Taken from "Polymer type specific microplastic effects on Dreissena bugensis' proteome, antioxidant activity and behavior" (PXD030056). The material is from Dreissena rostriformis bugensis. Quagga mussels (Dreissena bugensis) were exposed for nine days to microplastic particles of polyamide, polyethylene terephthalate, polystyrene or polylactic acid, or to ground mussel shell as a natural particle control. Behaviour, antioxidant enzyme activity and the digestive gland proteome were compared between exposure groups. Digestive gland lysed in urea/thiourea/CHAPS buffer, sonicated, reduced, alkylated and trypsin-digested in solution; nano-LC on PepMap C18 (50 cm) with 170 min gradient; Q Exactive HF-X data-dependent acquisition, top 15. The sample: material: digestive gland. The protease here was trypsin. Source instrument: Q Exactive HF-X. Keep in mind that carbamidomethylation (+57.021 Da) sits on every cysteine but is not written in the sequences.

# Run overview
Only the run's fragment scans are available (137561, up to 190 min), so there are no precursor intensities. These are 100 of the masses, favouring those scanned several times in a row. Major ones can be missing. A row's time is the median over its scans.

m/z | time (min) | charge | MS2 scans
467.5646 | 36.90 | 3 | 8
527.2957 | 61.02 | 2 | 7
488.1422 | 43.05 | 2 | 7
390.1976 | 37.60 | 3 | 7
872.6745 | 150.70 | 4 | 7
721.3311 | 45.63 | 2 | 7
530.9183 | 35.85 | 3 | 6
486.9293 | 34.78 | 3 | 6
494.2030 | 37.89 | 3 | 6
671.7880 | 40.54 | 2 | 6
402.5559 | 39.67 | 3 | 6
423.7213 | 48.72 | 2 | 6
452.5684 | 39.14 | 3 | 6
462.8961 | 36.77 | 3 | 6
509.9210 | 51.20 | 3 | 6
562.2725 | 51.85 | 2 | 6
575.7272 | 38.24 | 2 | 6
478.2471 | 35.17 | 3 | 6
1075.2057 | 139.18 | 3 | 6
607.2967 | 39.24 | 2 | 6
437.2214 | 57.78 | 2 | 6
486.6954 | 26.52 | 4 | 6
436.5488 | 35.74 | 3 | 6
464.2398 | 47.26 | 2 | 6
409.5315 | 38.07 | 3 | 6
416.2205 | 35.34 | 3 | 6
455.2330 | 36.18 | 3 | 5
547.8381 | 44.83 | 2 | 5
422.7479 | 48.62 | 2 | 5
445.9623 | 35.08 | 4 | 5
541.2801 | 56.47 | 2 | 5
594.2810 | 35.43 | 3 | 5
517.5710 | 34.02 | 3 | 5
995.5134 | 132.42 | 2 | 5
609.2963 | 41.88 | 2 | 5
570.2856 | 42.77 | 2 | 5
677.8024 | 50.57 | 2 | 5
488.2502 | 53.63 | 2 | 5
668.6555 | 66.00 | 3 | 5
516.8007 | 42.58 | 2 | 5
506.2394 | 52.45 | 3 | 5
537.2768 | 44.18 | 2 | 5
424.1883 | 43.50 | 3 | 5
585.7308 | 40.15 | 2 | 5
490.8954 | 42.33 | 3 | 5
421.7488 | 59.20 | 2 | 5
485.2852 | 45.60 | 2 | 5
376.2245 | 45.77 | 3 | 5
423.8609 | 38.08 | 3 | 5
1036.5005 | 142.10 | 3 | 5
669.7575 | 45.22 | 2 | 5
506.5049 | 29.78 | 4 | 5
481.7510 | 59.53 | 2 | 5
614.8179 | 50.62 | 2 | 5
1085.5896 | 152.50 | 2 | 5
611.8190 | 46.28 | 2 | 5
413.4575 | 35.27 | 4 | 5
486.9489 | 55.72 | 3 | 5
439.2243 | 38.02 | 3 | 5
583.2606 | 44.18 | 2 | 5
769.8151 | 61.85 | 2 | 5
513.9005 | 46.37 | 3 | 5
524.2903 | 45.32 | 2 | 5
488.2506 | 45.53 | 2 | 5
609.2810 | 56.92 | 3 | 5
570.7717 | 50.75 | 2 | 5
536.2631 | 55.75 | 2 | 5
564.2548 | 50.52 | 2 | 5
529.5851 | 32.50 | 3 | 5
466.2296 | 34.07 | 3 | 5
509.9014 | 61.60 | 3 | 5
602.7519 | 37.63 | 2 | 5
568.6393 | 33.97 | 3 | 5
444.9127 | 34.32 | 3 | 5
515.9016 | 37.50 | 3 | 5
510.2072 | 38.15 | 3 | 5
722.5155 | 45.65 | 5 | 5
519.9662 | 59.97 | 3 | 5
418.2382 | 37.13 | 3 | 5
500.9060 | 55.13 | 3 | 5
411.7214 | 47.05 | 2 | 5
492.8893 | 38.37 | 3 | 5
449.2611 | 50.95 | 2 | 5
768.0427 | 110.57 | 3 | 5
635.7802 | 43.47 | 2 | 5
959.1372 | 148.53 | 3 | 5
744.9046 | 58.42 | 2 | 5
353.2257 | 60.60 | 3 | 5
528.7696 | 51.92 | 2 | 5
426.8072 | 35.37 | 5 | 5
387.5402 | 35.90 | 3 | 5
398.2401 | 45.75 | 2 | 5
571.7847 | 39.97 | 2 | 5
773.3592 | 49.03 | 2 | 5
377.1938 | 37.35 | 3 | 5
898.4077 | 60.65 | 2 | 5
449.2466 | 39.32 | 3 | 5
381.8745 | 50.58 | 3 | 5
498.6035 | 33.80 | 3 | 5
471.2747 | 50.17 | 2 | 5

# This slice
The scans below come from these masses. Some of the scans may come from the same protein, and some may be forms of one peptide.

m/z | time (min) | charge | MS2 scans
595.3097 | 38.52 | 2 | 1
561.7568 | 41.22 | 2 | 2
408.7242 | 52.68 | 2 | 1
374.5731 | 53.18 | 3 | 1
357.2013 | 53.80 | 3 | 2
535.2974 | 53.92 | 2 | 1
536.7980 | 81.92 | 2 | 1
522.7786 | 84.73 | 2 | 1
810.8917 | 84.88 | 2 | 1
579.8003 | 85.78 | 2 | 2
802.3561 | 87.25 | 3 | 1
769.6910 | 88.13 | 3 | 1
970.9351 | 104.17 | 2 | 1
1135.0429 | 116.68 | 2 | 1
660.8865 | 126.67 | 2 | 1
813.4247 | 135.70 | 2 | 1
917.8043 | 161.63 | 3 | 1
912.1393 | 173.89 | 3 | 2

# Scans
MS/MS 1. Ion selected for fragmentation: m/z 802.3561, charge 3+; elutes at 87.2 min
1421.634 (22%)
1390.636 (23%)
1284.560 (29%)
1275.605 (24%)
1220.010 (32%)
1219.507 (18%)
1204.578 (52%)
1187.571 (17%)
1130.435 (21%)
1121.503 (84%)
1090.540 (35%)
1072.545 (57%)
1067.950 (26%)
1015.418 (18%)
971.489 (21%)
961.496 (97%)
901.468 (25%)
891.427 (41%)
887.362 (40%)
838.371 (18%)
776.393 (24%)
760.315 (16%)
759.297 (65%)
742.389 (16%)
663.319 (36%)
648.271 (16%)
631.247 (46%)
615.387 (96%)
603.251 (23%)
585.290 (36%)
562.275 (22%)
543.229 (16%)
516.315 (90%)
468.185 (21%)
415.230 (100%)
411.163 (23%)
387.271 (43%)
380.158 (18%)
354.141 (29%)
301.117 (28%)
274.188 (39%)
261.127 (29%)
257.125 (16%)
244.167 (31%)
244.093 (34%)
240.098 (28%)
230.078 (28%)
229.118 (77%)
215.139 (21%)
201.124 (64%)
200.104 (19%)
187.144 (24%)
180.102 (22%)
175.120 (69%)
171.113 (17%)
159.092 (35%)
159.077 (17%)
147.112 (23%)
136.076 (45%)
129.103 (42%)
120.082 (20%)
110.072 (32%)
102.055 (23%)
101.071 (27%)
Likeliest peptide: SEHGGYQQQDANECWVEIVR [99%]
Protein: Ubiquitin carboxyl-terminal hydrolase 14 (DPMN_040249, A0A9D4CWC0, Dreissena polymorpha)
Labelled peaks:
y7: 961.496
y5: 615.387
y4: 516.315
internal VE: 229.118
y1: 175.120
b7: 759.297
internal VE-CO: 201.124
y8-H2O: 1072.545
y9: 1204.578
b6: 631.247
immonium Y: 136.076
y3: 387.271
b8: 887.362
y2: 274.188
y8: 1090.540
immonium W: 159.092
internal QD: 244.093
immonium H: 110.072
b3: 354.141
internal DAN: 301.117
immonium Q: 101.071
y10: 1275.605
a6: 603.251
b4: 411.163
immonium E: 102.055
y11: 1390.636
b10: 1130.435
b5: 468.185
b9: 1015.418
b7²⁺: 380.158
y9-NH3: 1187.571
internal QQ: 257.125

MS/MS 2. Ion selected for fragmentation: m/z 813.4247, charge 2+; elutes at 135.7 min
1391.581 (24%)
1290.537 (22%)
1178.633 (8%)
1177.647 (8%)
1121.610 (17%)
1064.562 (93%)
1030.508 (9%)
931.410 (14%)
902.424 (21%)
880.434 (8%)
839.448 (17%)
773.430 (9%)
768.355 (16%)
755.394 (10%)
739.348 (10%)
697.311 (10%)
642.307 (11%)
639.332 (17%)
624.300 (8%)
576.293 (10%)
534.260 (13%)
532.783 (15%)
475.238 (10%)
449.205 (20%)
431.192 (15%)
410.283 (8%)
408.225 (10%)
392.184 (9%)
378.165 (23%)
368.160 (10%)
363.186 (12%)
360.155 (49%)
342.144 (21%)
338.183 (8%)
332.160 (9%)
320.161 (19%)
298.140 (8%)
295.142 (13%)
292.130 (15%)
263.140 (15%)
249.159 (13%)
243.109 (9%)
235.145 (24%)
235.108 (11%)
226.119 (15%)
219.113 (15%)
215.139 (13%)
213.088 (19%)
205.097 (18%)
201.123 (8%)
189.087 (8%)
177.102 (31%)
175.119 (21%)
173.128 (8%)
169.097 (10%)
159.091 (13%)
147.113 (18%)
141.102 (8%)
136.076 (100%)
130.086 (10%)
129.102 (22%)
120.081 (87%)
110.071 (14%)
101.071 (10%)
Likeliest peptide: ETFALPQSITDLYK [90%]
Protein: Heat shock 70 kDa protein 12A (DPMN_109763, A0A9D4KAW2, Dreissena polymorpha)
Labelled peaks:
immonium Y: 136.076
y9: 1064.562
immonium F: 120.081
b3-H2O: 360.155
b3: 378.165
y1-H2O: 129.102
b4: 449.205
internal TFA: 320.161
b2-H2O: 213.088
y1: 147.113
y7: 839.448
y5: 639.332
internal FA: 219.113
internal PQ: 226.119
b4-H2O: 431.192
y9²⁺: 532.783
internal IT: 215.139
internal PQSITD: 642.307
immonium Q: 101.071
y1-NH3: 130.086
y10: 1177.647
internal SI-CO: 173.128
internal SI: 201.123

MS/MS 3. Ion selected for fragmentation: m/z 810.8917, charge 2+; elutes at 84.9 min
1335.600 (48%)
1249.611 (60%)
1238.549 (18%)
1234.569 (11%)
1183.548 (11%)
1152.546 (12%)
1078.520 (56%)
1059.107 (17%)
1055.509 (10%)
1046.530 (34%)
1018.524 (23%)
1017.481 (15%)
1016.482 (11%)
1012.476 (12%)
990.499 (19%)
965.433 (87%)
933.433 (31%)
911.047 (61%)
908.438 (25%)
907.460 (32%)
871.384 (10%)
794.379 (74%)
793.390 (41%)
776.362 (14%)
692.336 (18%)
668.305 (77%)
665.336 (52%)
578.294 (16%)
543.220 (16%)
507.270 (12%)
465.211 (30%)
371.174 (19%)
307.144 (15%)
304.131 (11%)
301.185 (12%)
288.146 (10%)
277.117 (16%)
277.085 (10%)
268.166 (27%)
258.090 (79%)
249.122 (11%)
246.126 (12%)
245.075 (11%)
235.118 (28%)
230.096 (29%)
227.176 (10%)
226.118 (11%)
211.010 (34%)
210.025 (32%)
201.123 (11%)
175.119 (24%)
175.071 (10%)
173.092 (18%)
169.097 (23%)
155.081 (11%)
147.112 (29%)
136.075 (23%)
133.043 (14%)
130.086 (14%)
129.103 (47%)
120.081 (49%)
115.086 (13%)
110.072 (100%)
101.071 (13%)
Likeliest peptide: ATIPCIGDTNIGTCK [99%]
Protein: MD-2-related lipid-recognition domain-containing protein (DPMN_131504, A0A9D4H6J8, Dreissena polymorpha)
Labelled peaks:
y9: 965.433
y12²⁺: 668.305
y10: 1078.520
y12: 1335.600
y1-H2O: 129.103
y7: 793.390
y4: 465.211
y1: 147.112
b3-H2O: 268.166
internal IPC: 371.174
b2: 173.092
y6: 692.336
y11: 1238.549
y5: 578.294
internal PCIGD: 543.220
y2: 307.144
immonium C(cam): 133.043
y1-NH3: 130.086
y7-NH3: 776.362
b2-H2O: 155.081

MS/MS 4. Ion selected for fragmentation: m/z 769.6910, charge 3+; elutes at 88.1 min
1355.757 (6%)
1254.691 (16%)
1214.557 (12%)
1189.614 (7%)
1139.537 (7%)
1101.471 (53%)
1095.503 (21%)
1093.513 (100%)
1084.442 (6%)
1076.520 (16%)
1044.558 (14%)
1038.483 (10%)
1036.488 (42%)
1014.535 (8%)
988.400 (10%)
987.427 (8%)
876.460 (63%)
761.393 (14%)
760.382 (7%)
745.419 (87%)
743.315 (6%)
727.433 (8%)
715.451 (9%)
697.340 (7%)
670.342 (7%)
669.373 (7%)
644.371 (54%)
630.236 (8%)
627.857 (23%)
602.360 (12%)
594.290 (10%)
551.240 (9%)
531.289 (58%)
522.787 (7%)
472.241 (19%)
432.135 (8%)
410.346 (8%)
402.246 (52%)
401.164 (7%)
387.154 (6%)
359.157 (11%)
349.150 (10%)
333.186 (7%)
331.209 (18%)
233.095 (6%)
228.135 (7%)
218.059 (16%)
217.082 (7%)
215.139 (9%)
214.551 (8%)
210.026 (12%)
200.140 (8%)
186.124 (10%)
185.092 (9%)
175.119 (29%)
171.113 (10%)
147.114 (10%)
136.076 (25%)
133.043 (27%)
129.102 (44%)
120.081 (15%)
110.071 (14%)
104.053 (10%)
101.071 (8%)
Likeliest peptide: IKDDPTSDDNIGCMTLEAGVR [98%]
Protein: MD-2-related lipid-recognition domain-containing protein (DPMN_131504, A0A9D4H6J8, Dreissena polymorpha)
Labelled peaks:
y10: 1093.513
y7: 745.419
y8: 876.460
y5: 531.289
y6: 644.371
b10: 1101.471
y4: 402.246
y9: 1036.488
y1: 175.119
immonium C(cam): 133.043
b4: 472.241
y3: 331.209
internal GC: 218.059
b11: 1214.557
internal KDD: 359.157
immonium M: 104.053
internal IG: 171.113
internal TL: 215.139
b10²⁺: 551.240
b9: 987.427
internal PTSDDN: 630.236
internal NI-CO: 200.140
internal SDDN: 432.135
internal NI: 228.135
internal DPTS: 401.164
b6: 670.342
b10-NH3: 1084.442
internal MT: 233.095

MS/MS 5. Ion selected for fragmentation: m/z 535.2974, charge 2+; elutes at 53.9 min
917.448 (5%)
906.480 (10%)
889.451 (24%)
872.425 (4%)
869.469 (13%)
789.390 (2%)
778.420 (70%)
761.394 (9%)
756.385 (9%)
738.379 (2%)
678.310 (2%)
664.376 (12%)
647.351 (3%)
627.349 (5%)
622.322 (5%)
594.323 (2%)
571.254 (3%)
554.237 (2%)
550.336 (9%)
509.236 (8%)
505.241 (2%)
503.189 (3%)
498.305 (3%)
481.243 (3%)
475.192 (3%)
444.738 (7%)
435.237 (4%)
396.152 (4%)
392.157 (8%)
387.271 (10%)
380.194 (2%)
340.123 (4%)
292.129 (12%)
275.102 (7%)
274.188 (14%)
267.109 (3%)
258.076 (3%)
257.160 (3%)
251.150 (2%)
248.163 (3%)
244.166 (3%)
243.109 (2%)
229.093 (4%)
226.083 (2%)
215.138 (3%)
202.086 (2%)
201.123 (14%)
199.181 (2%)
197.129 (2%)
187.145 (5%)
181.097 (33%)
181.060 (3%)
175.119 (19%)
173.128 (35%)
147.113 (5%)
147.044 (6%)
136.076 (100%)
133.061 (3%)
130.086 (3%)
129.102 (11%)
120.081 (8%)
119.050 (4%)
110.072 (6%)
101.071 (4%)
Likeliest peptide: SLLEEHITK [99%]
Protein: Ubiquitin carboxyl-terminal hydrolase 14 (DPMN_040249, A0A9D4CWC0, Dreissena polymorpha)
Labelled peaks:
a2: 173.128
b2: 201.123
y7: 869.469
y1-H2O: 129.102
y6: 756.385
immonium H: 110.072
y5: 627.349
y1: 147.113
y7²⁺: 435.237
y4: 498.305
y2: 248.163
y1-NH3: 130.086
y6-H2O: 738.379

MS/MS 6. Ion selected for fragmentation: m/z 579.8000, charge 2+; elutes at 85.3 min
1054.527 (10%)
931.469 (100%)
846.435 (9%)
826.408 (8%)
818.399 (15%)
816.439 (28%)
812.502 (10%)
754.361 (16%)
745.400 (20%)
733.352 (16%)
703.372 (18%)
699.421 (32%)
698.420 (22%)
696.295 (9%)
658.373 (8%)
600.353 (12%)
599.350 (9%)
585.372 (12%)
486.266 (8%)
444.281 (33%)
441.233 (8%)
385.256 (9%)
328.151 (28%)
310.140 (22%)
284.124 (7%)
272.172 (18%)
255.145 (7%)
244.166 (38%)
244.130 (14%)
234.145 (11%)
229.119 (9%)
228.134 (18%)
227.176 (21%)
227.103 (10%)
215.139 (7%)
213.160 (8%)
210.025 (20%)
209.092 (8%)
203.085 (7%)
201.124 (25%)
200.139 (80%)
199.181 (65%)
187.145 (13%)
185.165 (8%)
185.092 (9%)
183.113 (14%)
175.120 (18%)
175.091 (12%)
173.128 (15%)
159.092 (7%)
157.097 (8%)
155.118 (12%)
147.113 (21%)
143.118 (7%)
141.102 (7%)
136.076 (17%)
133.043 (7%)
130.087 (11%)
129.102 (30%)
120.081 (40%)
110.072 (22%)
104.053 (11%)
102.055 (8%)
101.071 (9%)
Likeliest peptide: NIDACSILPR [99%]
Protein: MD-2-related lipid-recognition domain-containing protein (DPMN_131504, A0A9D4H6J8, Dreissena polymorpha)
Labelled peaks:
y8: 931.469
a2: 200.139
y7: 816.439
y6: 745.400
y1: 175.120
y2: 272.172
b2: 228.134
y5: 585.372
y3: 385.256
y2-NH3: 255.145
immonium C(cam): 133.043

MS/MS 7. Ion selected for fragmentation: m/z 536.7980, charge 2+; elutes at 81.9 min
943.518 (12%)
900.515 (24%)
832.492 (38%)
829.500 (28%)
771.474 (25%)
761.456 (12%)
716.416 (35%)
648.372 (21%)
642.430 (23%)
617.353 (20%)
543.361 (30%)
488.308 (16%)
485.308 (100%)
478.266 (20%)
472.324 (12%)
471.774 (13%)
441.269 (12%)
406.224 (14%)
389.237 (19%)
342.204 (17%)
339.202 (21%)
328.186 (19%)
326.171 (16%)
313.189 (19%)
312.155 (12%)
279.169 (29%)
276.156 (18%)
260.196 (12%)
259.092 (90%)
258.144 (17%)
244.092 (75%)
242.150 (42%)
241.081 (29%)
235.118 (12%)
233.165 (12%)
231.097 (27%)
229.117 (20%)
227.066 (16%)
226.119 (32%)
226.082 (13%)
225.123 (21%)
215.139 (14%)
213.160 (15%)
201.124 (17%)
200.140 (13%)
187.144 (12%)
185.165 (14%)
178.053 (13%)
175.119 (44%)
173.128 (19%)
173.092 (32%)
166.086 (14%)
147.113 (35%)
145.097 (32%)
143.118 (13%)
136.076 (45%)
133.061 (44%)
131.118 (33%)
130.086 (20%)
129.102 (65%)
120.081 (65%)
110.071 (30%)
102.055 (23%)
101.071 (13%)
Likeliest peptide: DQLVEVIEK [90%]
Labelled peaks:
b2: 244.092
y1-H2O: 129.102
y1: 147.113
y6: 716.416
y7: 829.500
immonium E: 102.055
y1-NH3: 130.086
y5: 617.353
y3: 389.237
y2: 276.156
y2-H2O: 258.144
b2-NH3: 227.066
y4: 488.308
b2-H2O: 226.082
immonium Q: 101.071

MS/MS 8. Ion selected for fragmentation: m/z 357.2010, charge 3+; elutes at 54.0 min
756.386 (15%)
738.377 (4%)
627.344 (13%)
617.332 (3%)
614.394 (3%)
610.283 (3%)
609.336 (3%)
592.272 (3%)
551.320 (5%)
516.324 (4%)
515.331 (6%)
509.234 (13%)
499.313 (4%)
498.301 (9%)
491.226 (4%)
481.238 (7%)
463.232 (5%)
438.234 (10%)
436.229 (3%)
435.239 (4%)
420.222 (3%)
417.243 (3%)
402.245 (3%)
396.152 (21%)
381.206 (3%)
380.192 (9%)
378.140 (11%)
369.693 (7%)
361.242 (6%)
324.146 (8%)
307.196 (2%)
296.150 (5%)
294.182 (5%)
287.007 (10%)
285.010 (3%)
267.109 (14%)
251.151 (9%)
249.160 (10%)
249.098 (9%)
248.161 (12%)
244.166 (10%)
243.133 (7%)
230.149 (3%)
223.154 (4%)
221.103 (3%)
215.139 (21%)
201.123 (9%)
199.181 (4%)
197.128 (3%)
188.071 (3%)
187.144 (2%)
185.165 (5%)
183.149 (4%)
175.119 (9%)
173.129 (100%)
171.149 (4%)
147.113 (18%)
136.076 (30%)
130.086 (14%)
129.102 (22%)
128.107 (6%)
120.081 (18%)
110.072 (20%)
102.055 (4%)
The same neutral mass as scan 5, at another charge and at about the same time. The peaks in common include scan 5's b2, y1, y2, y4, y5, y6 and y7²⁺.
Likeliest peptide: SLLEEHITK [99%]
Protein: Ubiquitin carboxyl-terminal hydrolase 14 (DPMN_040249, A0A9D4CWC0, Dreissena polymorpha)
Labelled peaks:
a2: 173.129
y1-H2O: 129.102
internal EEH: 396.152
immonium H: 110.072
y1: 147.113
y6: 756.386
y1-NH3: 130.086
y5: 627.344
internal LEEH: 509.234
y2: 248.161
internal EEH-H2O: 378.140
internal EHI: 380.192
y4: 498.301
b2: 201.123
internal EHIT: 481.238
y6-H2O²⁺: 369.693
y3: 361.242
y7²⁺: 435.239
y6-H2O: 738.377
immonium E: 102.055
y5-H2O: 609.336
y2-H2O: 230.149

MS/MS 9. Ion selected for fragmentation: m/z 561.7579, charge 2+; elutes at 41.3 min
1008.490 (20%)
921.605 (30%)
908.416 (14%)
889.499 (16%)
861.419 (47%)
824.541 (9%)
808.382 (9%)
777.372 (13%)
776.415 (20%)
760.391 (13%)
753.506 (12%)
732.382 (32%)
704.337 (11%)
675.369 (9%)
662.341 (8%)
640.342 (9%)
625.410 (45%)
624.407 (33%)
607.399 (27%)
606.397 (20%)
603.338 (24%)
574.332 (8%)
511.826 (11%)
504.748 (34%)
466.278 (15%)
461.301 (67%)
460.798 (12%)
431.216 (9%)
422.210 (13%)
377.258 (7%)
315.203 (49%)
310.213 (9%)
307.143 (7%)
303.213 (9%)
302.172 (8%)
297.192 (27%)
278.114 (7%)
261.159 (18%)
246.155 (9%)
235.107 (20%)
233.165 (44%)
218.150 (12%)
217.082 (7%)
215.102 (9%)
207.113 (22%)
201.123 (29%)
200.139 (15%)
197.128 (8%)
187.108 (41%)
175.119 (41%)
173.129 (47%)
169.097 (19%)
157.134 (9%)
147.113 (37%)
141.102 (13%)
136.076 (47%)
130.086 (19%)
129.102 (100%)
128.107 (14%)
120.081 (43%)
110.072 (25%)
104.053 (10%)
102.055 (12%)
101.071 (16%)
Likeliest peptide: DVMDNATTQK [90%]
Protein: Pre-mRNA-processing-splicing factor 8 (DPMN_007456, A0A9D4RWF7, Dreissena polymorpha)
Labelled peaks:
y1-H2O: 129.102
a2: 187.108
y1: 147.113
y1-NH3: 130.086
immonium Q: 101.071
y8: 908.416
y7: 777.372
immonium M: 104.053
b2: 215.102
y6: 662.341

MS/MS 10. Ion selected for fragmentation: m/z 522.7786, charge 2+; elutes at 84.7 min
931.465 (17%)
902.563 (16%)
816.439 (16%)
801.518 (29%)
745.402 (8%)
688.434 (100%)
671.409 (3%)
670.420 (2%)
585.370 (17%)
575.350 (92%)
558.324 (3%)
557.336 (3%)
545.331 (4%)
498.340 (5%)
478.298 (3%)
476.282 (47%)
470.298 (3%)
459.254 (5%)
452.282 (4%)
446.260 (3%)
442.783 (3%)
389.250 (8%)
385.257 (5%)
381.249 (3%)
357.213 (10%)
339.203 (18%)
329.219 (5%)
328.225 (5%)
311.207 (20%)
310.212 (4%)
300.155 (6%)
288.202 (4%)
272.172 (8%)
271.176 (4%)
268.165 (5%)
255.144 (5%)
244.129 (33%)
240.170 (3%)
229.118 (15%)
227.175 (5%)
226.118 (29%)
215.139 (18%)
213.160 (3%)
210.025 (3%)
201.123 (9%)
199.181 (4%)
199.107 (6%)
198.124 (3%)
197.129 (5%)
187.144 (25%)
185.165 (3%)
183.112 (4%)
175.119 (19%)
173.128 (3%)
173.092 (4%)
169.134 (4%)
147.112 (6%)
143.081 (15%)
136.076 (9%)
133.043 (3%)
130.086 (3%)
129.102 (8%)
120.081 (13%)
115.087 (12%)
Against scan 6, the neutral mass is about 114.04 Da lighter. Shared peaks include that scan's y1, y2, y3, y5, y6, y7 and y8.
Likeliest peptide: IDACSILPR [99%]
Protein: MD-2-related lipid-recognition domain-containing protein (DPMN_131504, A0A9D4H6J8, Dreissena polymorpha)
Labelled peaks:
y1: 175.119
y5: 585.370
y8: 931.465
y7: 816.439
b2: 229.118
a2: 201.123
y6: 745.402
y2: 272.172
b3: 300.155
y4: 498.340
y2-NH3: 255.144
y3: 385.257
immonium C(cam): 133.043

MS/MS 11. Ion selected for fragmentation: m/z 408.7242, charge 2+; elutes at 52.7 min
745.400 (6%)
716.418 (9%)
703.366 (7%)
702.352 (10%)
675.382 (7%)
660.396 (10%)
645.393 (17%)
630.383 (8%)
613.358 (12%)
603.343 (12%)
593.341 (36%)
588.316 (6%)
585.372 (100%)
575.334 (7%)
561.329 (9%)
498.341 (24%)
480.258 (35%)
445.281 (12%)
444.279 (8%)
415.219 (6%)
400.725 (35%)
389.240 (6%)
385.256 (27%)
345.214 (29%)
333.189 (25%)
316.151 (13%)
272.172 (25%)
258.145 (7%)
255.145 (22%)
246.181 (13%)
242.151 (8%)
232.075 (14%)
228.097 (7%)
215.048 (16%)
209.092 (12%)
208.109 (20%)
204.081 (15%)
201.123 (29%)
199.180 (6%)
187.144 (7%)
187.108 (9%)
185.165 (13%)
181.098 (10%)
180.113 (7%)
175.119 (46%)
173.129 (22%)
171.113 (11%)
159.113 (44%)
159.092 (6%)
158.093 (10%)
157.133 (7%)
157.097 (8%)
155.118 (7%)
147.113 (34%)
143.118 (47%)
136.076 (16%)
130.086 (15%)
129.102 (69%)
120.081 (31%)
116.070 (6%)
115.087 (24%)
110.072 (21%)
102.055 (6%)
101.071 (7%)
Compared with scan 10, this peptide measures about 228.11 Da lighter. The peaks in common include scan 10's y1, y2, y3, y4, y5 and y6.
Likeliest peptide: ACSILPR [99%]
Protein: MD-2-related lipid-recognition domain-containing protein (DPMN_131504, A0A9D4H6J8, Dreissena polymorpha)
Labelled peaks:
y5: 585.372
y1: 175.119
y3: 385.256
y2: 272.172
y4: 498.341
y2-NH3: 255.145
a2: 204.081
b2: 232.075
y1-NH3: 158.093
y6: 745.400

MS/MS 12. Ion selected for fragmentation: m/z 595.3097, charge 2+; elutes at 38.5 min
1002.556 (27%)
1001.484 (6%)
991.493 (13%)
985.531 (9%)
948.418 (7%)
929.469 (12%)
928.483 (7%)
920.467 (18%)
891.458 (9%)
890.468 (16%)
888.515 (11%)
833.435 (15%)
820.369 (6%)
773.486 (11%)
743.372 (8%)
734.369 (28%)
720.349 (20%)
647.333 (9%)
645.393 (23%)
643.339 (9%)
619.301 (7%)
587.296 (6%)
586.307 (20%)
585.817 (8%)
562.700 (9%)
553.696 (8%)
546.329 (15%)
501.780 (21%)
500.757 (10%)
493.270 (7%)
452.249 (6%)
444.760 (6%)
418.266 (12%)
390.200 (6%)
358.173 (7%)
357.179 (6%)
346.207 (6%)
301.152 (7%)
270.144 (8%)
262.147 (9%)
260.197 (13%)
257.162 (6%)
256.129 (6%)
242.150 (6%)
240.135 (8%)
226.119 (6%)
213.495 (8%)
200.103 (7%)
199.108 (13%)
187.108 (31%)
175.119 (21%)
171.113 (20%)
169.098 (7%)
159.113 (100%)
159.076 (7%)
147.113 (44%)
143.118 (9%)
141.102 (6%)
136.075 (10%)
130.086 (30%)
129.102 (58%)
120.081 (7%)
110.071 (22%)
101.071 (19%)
Likeliest peptide: TPASLTASDAQK [90%]
Protein: Uncharacterized protein (DPMN_102109, A0A9D4LKI6, Dreissena polymorpha)
Labelled peaks:
y1-H2O: 129.102
y1: 147.113
y1-NH3: 130.086
a2: 171.113
y7: 720.349
precursor-H2O²⁺: 586.307
immonium Q: 101.071
y9: 920.467
y8: 833.435
y10: 991.493
b2: 199.108
b3: 270.144
y6: 619.301
y6-H2O²⁺: 301.152
b4: 357.179
internal PAS: 256.129
b5-H2O: 452.249
y3: 346.207
a3: 242.150
y2-H2O: 257.162
Likely interfering peptide: SVNDKVQSAIK/2 at m/z 594.83, with b2 187.108, y2 260.197, y4 418.266, b6 643.339, y6 645.393, y7 773.486, y8 888.515, b9 929.469, y9 1002.556

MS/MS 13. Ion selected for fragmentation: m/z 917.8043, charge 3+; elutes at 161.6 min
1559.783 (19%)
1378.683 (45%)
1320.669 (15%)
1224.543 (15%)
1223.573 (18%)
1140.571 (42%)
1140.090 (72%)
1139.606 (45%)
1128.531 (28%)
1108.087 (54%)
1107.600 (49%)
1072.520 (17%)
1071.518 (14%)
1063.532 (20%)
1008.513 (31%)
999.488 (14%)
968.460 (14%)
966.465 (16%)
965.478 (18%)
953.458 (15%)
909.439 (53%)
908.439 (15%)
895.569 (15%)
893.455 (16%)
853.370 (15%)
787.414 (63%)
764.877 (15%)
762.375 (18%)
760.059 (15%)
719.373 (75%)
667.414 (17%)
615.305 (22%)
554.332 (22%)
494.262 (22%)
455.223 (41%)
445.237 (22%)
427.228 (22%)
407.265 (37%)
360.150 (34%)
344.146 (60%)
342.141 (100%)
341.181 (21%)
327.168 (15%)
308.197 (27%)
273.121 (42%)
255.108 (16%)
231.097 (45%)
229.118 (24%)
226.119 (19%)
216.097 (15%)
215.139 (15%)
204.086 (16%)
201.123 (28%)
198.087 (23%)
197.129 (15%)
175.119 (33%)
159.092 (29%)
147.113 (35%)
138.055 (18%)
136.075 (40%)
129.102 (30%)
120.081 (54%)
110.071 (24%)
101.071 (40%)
Likeliest peptide: SGQSIPPIVFLQVFHM(+15.99)AYPQFAEK picked at isotope +1 [75%]
Protein: Ubiquitin carboxyl-terminal hydrolase 14 (DPMN_040249, A0A9D4CWC0, Dreissena polymorpha), if the peptide is right
Labelled peaks:
b4-H2O: 342.141
y6: 719.373
immonium F: 120.081
y19²⁺: 1139.606
b3: 273.121
b5-H2O: 455.223
immonium Q: 101.071
immonium Y: 136.075
internal PPIV: 407.265
y1: 147.113
b4: 360.150
y1-H2O: 129.102
internal IPP: 308.197
immonium H: 110.071
internal PPIVF: 554.332
y4: 494.262
internal PPIVFL: 667.414
b3-H2O: 255.108
y8: 953.458

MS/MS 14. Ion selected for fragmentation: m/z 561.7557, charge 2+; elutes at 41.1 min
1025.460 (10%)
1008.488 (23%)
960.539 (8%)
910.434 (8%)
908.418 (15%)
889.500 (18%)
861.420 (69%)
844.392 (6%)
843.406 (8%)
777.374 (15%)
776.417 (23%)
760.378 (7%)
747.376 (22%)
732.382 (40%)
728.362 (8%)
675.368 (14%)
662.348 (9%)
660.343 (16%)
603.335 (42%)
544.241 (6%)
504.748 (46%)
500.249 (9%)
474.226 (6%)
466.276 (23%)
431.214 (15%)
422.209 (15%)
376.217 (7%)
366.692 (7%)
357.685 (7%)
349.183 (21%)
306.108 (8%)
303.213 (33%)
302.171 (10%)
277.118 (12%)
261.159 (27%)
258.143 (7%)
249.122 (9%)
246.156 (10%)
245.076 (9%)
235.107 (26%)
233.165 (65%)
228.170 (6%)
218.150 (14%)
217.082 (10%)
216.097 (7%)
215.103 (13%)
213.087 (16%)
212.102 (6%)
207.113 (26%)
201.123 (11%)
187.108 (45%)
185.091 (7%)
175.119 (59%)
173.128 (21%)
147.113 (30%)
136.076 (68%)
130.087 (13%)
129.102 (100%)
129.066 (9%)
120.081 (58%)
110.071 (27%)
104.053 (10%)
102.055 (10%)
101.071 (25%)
The same precursor as scan 9 and at about the same time. Recurring here: scan 9's b2, y1, y6, y7 and y8.
Likeliest peptide: DVMDNATTQK [90%]
Protein: Pre-mRNA-processing-splicing factor 8 (DPMN_007456, A0A9D4RWF7, Dreissena polymorpha)
Labelled peaks:
y1-H2O: 129.102
a2: 187.108
y1: 147.113
immonium Q: 101.071
y7: 777.374
y8: 908.418
b2: 215.103
y1-NH3: 130.087
immonium M: 104.053
y6: 662.348
y3: 376.217
y2-NH3: 258.143
Likely interfering peptide: YALTGDEVKK/2 at m/z 562.30, with b2 235.107, y6 675.368, y7 776.417, y8 889.500, y9 960.539

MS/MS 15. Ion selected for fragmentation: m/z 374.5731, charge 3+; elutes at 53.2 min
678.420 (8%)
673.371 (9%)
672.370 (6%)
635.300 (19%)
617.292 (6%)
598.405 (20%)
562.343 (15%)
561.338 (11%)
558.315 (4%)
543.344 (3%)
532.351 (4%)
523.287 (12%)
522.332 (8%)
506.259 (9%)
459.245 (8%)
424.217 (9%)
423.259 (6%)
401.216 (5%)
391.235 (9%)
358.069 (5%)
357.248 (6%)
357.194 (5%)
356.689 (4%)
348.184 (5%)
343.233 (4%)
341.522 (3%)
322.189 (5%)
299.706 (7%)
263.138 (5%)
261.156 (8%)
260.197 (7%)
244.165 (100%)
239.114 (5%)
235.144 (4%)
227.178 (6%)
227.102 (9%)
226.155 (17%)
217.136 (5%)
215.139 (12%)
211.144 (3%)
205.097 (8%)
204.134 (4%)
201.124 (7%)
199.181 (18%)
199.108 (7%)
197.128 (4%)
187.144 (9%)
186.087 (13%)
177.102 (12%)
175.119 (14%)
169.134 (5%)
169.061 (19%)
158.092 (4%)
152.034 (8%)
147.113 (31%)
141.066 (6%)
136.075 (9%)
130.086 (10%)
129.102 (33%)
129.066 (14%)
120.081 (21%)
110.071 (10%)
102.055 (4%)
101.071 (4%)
Likeliest peptide: ILAPEPVVKR [90%]
Protein: Uncharacterized protein (DPMN_102109, A0A9D4LKI6, Dreissena polymorpha)
Labelled peaks:
y5: 598.405
a2: 199.181
y1: 175.119
y5²⁺: 299.706
b2: 227.178
y1-NH3: 158.092
immonium E: 102.055

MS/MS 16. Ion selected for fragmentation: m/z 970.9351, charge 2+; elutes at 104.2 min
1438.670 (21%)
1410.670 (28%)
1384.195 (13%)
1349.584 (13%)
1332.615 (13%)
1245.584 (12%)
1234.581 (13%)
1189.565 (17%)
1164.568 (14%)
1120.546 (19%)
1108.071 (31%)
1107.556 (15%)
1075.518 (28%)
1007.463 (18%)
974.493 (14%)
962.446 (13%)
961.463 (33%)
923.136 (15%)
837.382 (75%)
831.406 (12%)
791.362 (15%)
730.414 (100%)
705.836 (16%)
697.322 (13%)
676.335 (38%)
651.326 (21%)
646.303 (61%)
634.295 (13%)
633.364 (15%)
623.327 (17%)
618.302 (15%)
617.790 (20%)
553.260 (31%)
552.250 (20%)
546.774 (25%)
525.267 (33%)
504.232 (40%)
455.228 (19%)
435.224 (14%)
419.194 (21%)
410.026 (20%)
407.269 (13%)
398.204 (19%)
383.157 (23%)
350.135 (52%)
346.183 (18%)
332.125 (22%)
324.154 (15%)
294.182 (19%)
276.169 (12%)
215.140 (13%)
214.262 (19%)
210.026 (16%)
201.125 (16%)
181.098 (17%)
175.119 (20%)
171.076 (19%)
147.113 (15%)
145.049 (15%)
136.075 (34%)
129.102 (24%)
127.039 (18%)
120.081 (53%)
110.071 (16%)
Likeliest peptide: FSDIECNTDEPPE(+14.02)VFK [75%]
Protein: Ubiquitin carboxyl-terminal hydrolase 14 (DPMN_040249, A0A9D4CWC0, Dreissena polymorpha), if the peptide is right
Labelled peaks:
y6: 730.414
immonium F: 120.081
b3: 350.135
y9: 1075.518
y1-H2O: 129.102
b3-H2O: 332.125
y2: 294.182
y10: 1189.565
y1: 147.113
internal EPP: 324.154
y5: 633.364
y8: 974.493
y11: 1349.584
y2-H2O: 276.169

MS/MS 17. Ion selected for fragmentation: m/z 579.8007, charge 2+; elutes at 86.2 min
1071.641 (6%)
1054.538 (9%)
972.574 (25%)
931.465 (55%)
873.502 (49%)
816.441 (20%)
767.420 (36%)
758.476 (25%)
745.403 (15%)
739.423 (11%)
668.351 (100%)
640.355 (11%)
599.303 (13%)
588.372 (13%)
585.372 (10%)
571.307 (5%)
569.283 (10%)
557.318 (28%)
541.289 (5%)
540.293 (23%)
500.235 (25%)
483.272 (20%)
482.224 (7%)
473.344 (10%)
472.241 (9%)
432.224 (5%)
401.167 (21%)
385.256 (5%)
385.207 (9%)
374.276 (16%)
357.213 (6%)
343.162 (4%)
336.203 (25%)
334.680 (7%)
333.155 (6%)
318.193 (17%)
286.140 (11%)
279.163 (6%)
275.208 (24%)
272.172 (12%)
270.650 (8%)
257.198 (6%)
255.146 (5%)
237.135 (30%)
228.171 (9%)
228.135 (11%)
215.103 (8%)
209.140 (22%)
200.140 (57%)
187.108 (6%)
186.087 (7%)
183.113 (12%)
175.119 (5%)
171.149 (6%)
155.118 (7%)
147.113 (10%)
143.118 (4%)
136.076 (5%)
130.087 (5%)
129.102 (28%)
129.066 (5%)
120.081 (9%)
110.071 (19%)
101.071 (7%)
The same precursor as scan 6. The peaks in common include that scan's b2, y1, y2, y3, y5, y6, y7 and y8.
Likeliest peptide: NIDACSILPR [99%]
Protein: MD-2-related lipid-recognition domain-containing protein (DPMN_131504, A0A9D4H6J8, Dreissena polymorpha)
Labelled peaks:
a2: 200.140
y8: 931.465
y7: 816.441
y6: 745.403
y2: 272.172
b2: 228.135
y5: 585.372
y2-NH3: 255.146
y1: 175.119
y3: 385.256
b3: 343.162

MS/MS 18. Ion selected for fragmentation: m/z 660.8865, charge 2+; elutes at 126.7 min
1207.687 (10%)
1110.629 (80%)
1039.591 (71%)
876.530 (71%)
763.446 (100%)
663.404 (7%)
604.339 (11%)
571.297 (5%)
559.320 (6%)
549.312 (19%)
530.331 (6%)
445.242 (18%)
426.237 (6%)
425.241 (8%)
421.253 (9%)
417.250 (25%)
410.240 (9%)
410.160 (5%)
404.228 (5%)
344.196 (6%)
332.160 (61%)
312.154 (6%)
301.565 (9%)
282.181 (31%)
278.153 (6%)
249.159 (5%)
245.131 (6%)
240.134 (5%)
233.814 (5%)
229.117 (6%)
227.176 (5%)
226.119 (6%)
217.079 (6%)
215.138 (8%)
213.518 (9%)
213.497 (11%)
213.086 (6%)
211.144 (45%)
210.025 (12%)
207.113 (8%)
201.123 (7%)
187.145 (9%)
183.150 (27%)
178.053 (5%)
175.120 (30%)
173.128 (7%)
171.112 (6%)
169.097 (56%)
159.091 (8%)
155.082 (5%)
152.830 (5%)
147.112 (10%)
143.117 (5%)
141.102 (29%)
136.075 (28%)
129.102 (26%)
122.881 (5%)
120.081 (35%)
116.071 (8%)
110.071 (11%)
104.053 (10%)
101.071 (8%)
Likeliest peptide: LPAYLTIQFVR [99%]
Protein: Ubiquitin carboxyl-terminal hydrolase 14 (DPMN_040249, A0A9D4CWC0, Dreissena polymorpha)
Labelled peaks:
y6: 763.446
y9: 1110.629
y8: 1039.591
y7: 876.530
internal PAY: 332.160
internal PA: 169.097
b2: 211.144
immonium F: 120.081
b3: 282.181
y1: 175.120
internal PA-CO: 141.102
immonium Y: 136.075
a2: 183.150
a4: 417.250
y4: 549.312
b4: 445.242
y10²⁺: 604.339
y10: 1207.687
y3: 421.253
internal LT-CO: 187.145
internal LT: 215.138
immonium Q: 101.071
y3-NH3: 404.228

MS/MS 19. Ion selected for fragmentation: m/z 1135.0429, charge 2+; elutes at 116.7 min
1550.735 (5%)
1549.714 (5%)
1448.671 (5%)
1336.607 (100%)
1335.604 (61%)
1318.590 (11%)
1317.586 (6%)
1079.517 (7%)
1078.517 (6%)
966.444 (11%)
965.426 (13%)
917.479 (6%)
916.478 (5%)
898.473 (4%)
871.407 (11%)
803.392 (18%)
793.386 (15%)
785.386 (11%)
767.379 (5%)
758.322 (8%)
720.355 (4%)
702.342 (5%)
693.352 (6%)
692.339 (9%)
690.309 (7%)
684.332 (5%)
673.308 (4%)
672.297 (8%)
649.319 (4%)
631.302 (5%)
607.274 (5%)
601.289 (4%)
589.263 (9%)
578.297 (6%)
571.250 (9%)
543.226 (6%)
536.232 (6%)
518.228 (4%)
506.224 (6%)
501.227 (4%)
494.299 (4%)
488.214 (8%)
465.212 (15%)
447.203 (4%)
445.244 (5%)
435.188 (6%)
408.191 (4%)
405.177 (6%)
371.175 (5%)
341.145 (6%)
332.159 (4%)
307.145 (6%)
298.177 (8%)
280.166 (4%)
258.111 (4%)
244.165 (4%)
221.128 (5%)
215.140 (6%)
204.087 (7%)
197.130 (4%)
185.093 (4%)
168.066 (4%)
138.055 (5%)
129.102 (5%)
Likeliest peptide: unknown

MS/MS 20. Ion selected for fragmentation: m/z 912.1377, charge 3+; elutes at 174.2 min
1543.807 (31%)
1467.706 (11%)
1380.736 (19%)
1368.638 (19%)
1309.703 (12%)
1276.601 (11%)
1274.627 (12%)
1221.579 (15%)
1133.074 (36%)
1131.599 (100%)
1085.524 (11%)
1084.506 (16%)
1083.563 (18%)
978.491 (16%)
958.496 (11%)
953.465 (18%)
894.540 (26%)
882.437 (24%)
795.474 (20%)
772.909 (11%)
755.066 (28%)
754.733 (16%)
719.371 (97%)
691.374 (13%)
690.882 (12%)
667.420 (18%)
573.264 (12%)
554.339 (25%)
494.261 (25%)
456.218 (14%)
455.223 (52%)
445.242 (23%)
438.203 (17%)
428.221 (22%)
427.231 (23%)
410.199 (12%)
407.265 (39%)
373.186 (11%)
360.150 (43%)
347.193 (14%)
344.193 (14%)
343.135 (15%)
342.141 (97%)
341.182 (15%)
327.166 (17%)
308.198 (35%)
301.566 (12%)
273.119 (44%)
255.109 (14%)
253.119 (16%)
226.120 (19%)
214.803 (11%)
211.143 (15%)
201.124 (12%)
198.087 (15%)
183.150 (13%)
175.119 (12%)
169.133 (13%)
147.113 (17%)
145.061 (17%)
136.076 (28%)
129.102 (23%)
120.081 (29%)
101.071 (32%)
Likeliest peptide: SGQSIPPIVFLQVFHMAYPQFAEK [99%]
Protein: Ubiquitin carboxyl-terminal hydrolase 14 (DPMN_040249, A0A9D4CWC0, Dreissena polymorpha)
Labelled peaks:
y19²⁺: 1131.599
y6: 719.371
b4-H2O: 342.141
b5-H2O: 455.223
b3: 273.119
b4: 360.150
internal PPIV: 407.265
internal IPP: 308.198
immonium Q: 101.071
immonium F: 120.081
immonium Y: 136.076
y4: 494.261
y7: 882.437
y1-H2O: 129.102
y11: 1368.638
internal PQ: 226.120
internal PPIVFL: 667.420
y8: 953.465
b2: 145.061
y1: 147.113
y9: 1084.506
y10: 1221.579
internal IP: 211.143
y3: 347.193
b3-H2O: 255.109
internal IP-CO: 183.150
internal PQFAE: 573.264
internal SI: 201.124
internal PQF: 373.186
y12: 1467.706

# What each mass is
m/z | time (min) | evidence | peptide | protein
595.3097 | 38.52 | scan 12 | TPASLTASDAQK | Uncharacterized protein (A0A9D4LKI6)
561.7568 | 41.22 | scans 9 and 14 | DVMDNATTQK | Pre-mRNA-processing-splicing factor 8 (A0A9D4RWF7)
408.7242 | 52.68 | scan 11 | ACSILPR | MD-2-related lipid-recognition domain-containing protein (A0A9D4H6J8)
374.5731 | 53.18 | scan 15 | ILAPEPVVKR | Uncharacterized protein (A0A9D4LKI6)
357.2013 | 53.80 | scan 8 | SLLEEHITK | Ubiquitin carboxyl-terminal hydrolase 14 (A0A9D4CWC0)
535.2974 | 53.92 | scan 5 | SLLEEHITK | Ubiquitin carboxyl-terminal hydrolase 14 (A0A9D4CWC0)
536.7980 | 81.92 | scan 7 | DQLVEVIEK | -
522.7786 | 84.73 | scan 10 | IDACSILPR | MD-2-related lipid-recognition domain-containing protein (A0A9D4H6J8)
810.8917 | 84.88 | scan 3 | ATIPCIGDTNIGTCK | MD-2-related lipid-recognition domain-containing protein (A0A9D4H6J8)
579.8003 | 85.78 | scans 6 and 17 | NIDACSILPR | MD-2-related lipid-recognition domain-containing protein (A0A9D4H6J8)
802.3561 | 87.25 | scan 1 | SEHGGYQQQDANECWVEIVR | Ubiquitin carboxyl-terminal hydrolase 14 (A0A9D4CWC0)
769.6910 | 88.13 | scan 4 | IKDDPTSDDNIGCMTLEAGVR | MD-2-related lipid-recognition domain-containing protein (A0A9D4H6J8)
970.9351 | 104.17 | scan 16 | FSDIECNTDEPPE(+14.02)VFK (uncertain) | Ubiquitin carboxyl-terminal hydrolase 14 (A0A9D4CWC0), if the peptide is right
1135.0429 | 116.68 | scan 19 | unlabelled | -
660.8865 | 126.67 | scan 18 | LPAYLTIQFVR | Ubiquitin carboxyl-terminal hydrolase 14 (A0A9D4CWC0)
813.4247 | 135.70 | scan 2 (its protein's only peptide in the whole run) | ETFALPQSITDLYK | Heat shock 70 kDa protein 12A (A0A9D4KAW2) (rests on one peptide)
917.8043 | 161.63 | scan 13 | SGQSIPPIVFLQVFHM(+15.99)AYPQFAEK picked at isotope +1 (uncertain) | Ubiquitin carboxyl-terminal hydrolase 14 (A0A9D4CWC0), if the peptide is right
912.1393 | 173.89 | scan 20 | SGQSIPPIVFLQVFHMAYPQFAEK | Ubiquitin carboxyl-terminal hydrolase 14 (A0A9D4CWC0)

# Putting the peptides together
- Scans 1, 5, 8, 18 and 20: 4 peptides of Ubiquitin carboxyl-terminal hydrolase 14 (DPMN_040249, A0A9D4CWC0, Dreissena polymorpha). These scans cover residues 166-209, 284-292 and 312-322 of its 382 residues. Scans 13 and 16 may belong here too.
- Scans 3, 4, 6, 10, 11 and 17: 5 peptides of MD-2-related lipid-recognition domain-containing protein (DPMN_131504, A0A9D4H6J8, Dreissena polymorpha). These scans cover residues 80-104 and 171-191 of its 200 residues.
- Scans 12 and 15: 2 peptides of Uncharacterized protein (DPMN_102109, A0A9D4LKI6, Dreissena polymorpha). These scans cover residues 985-994 and 1448-1459 of its 1995 residues.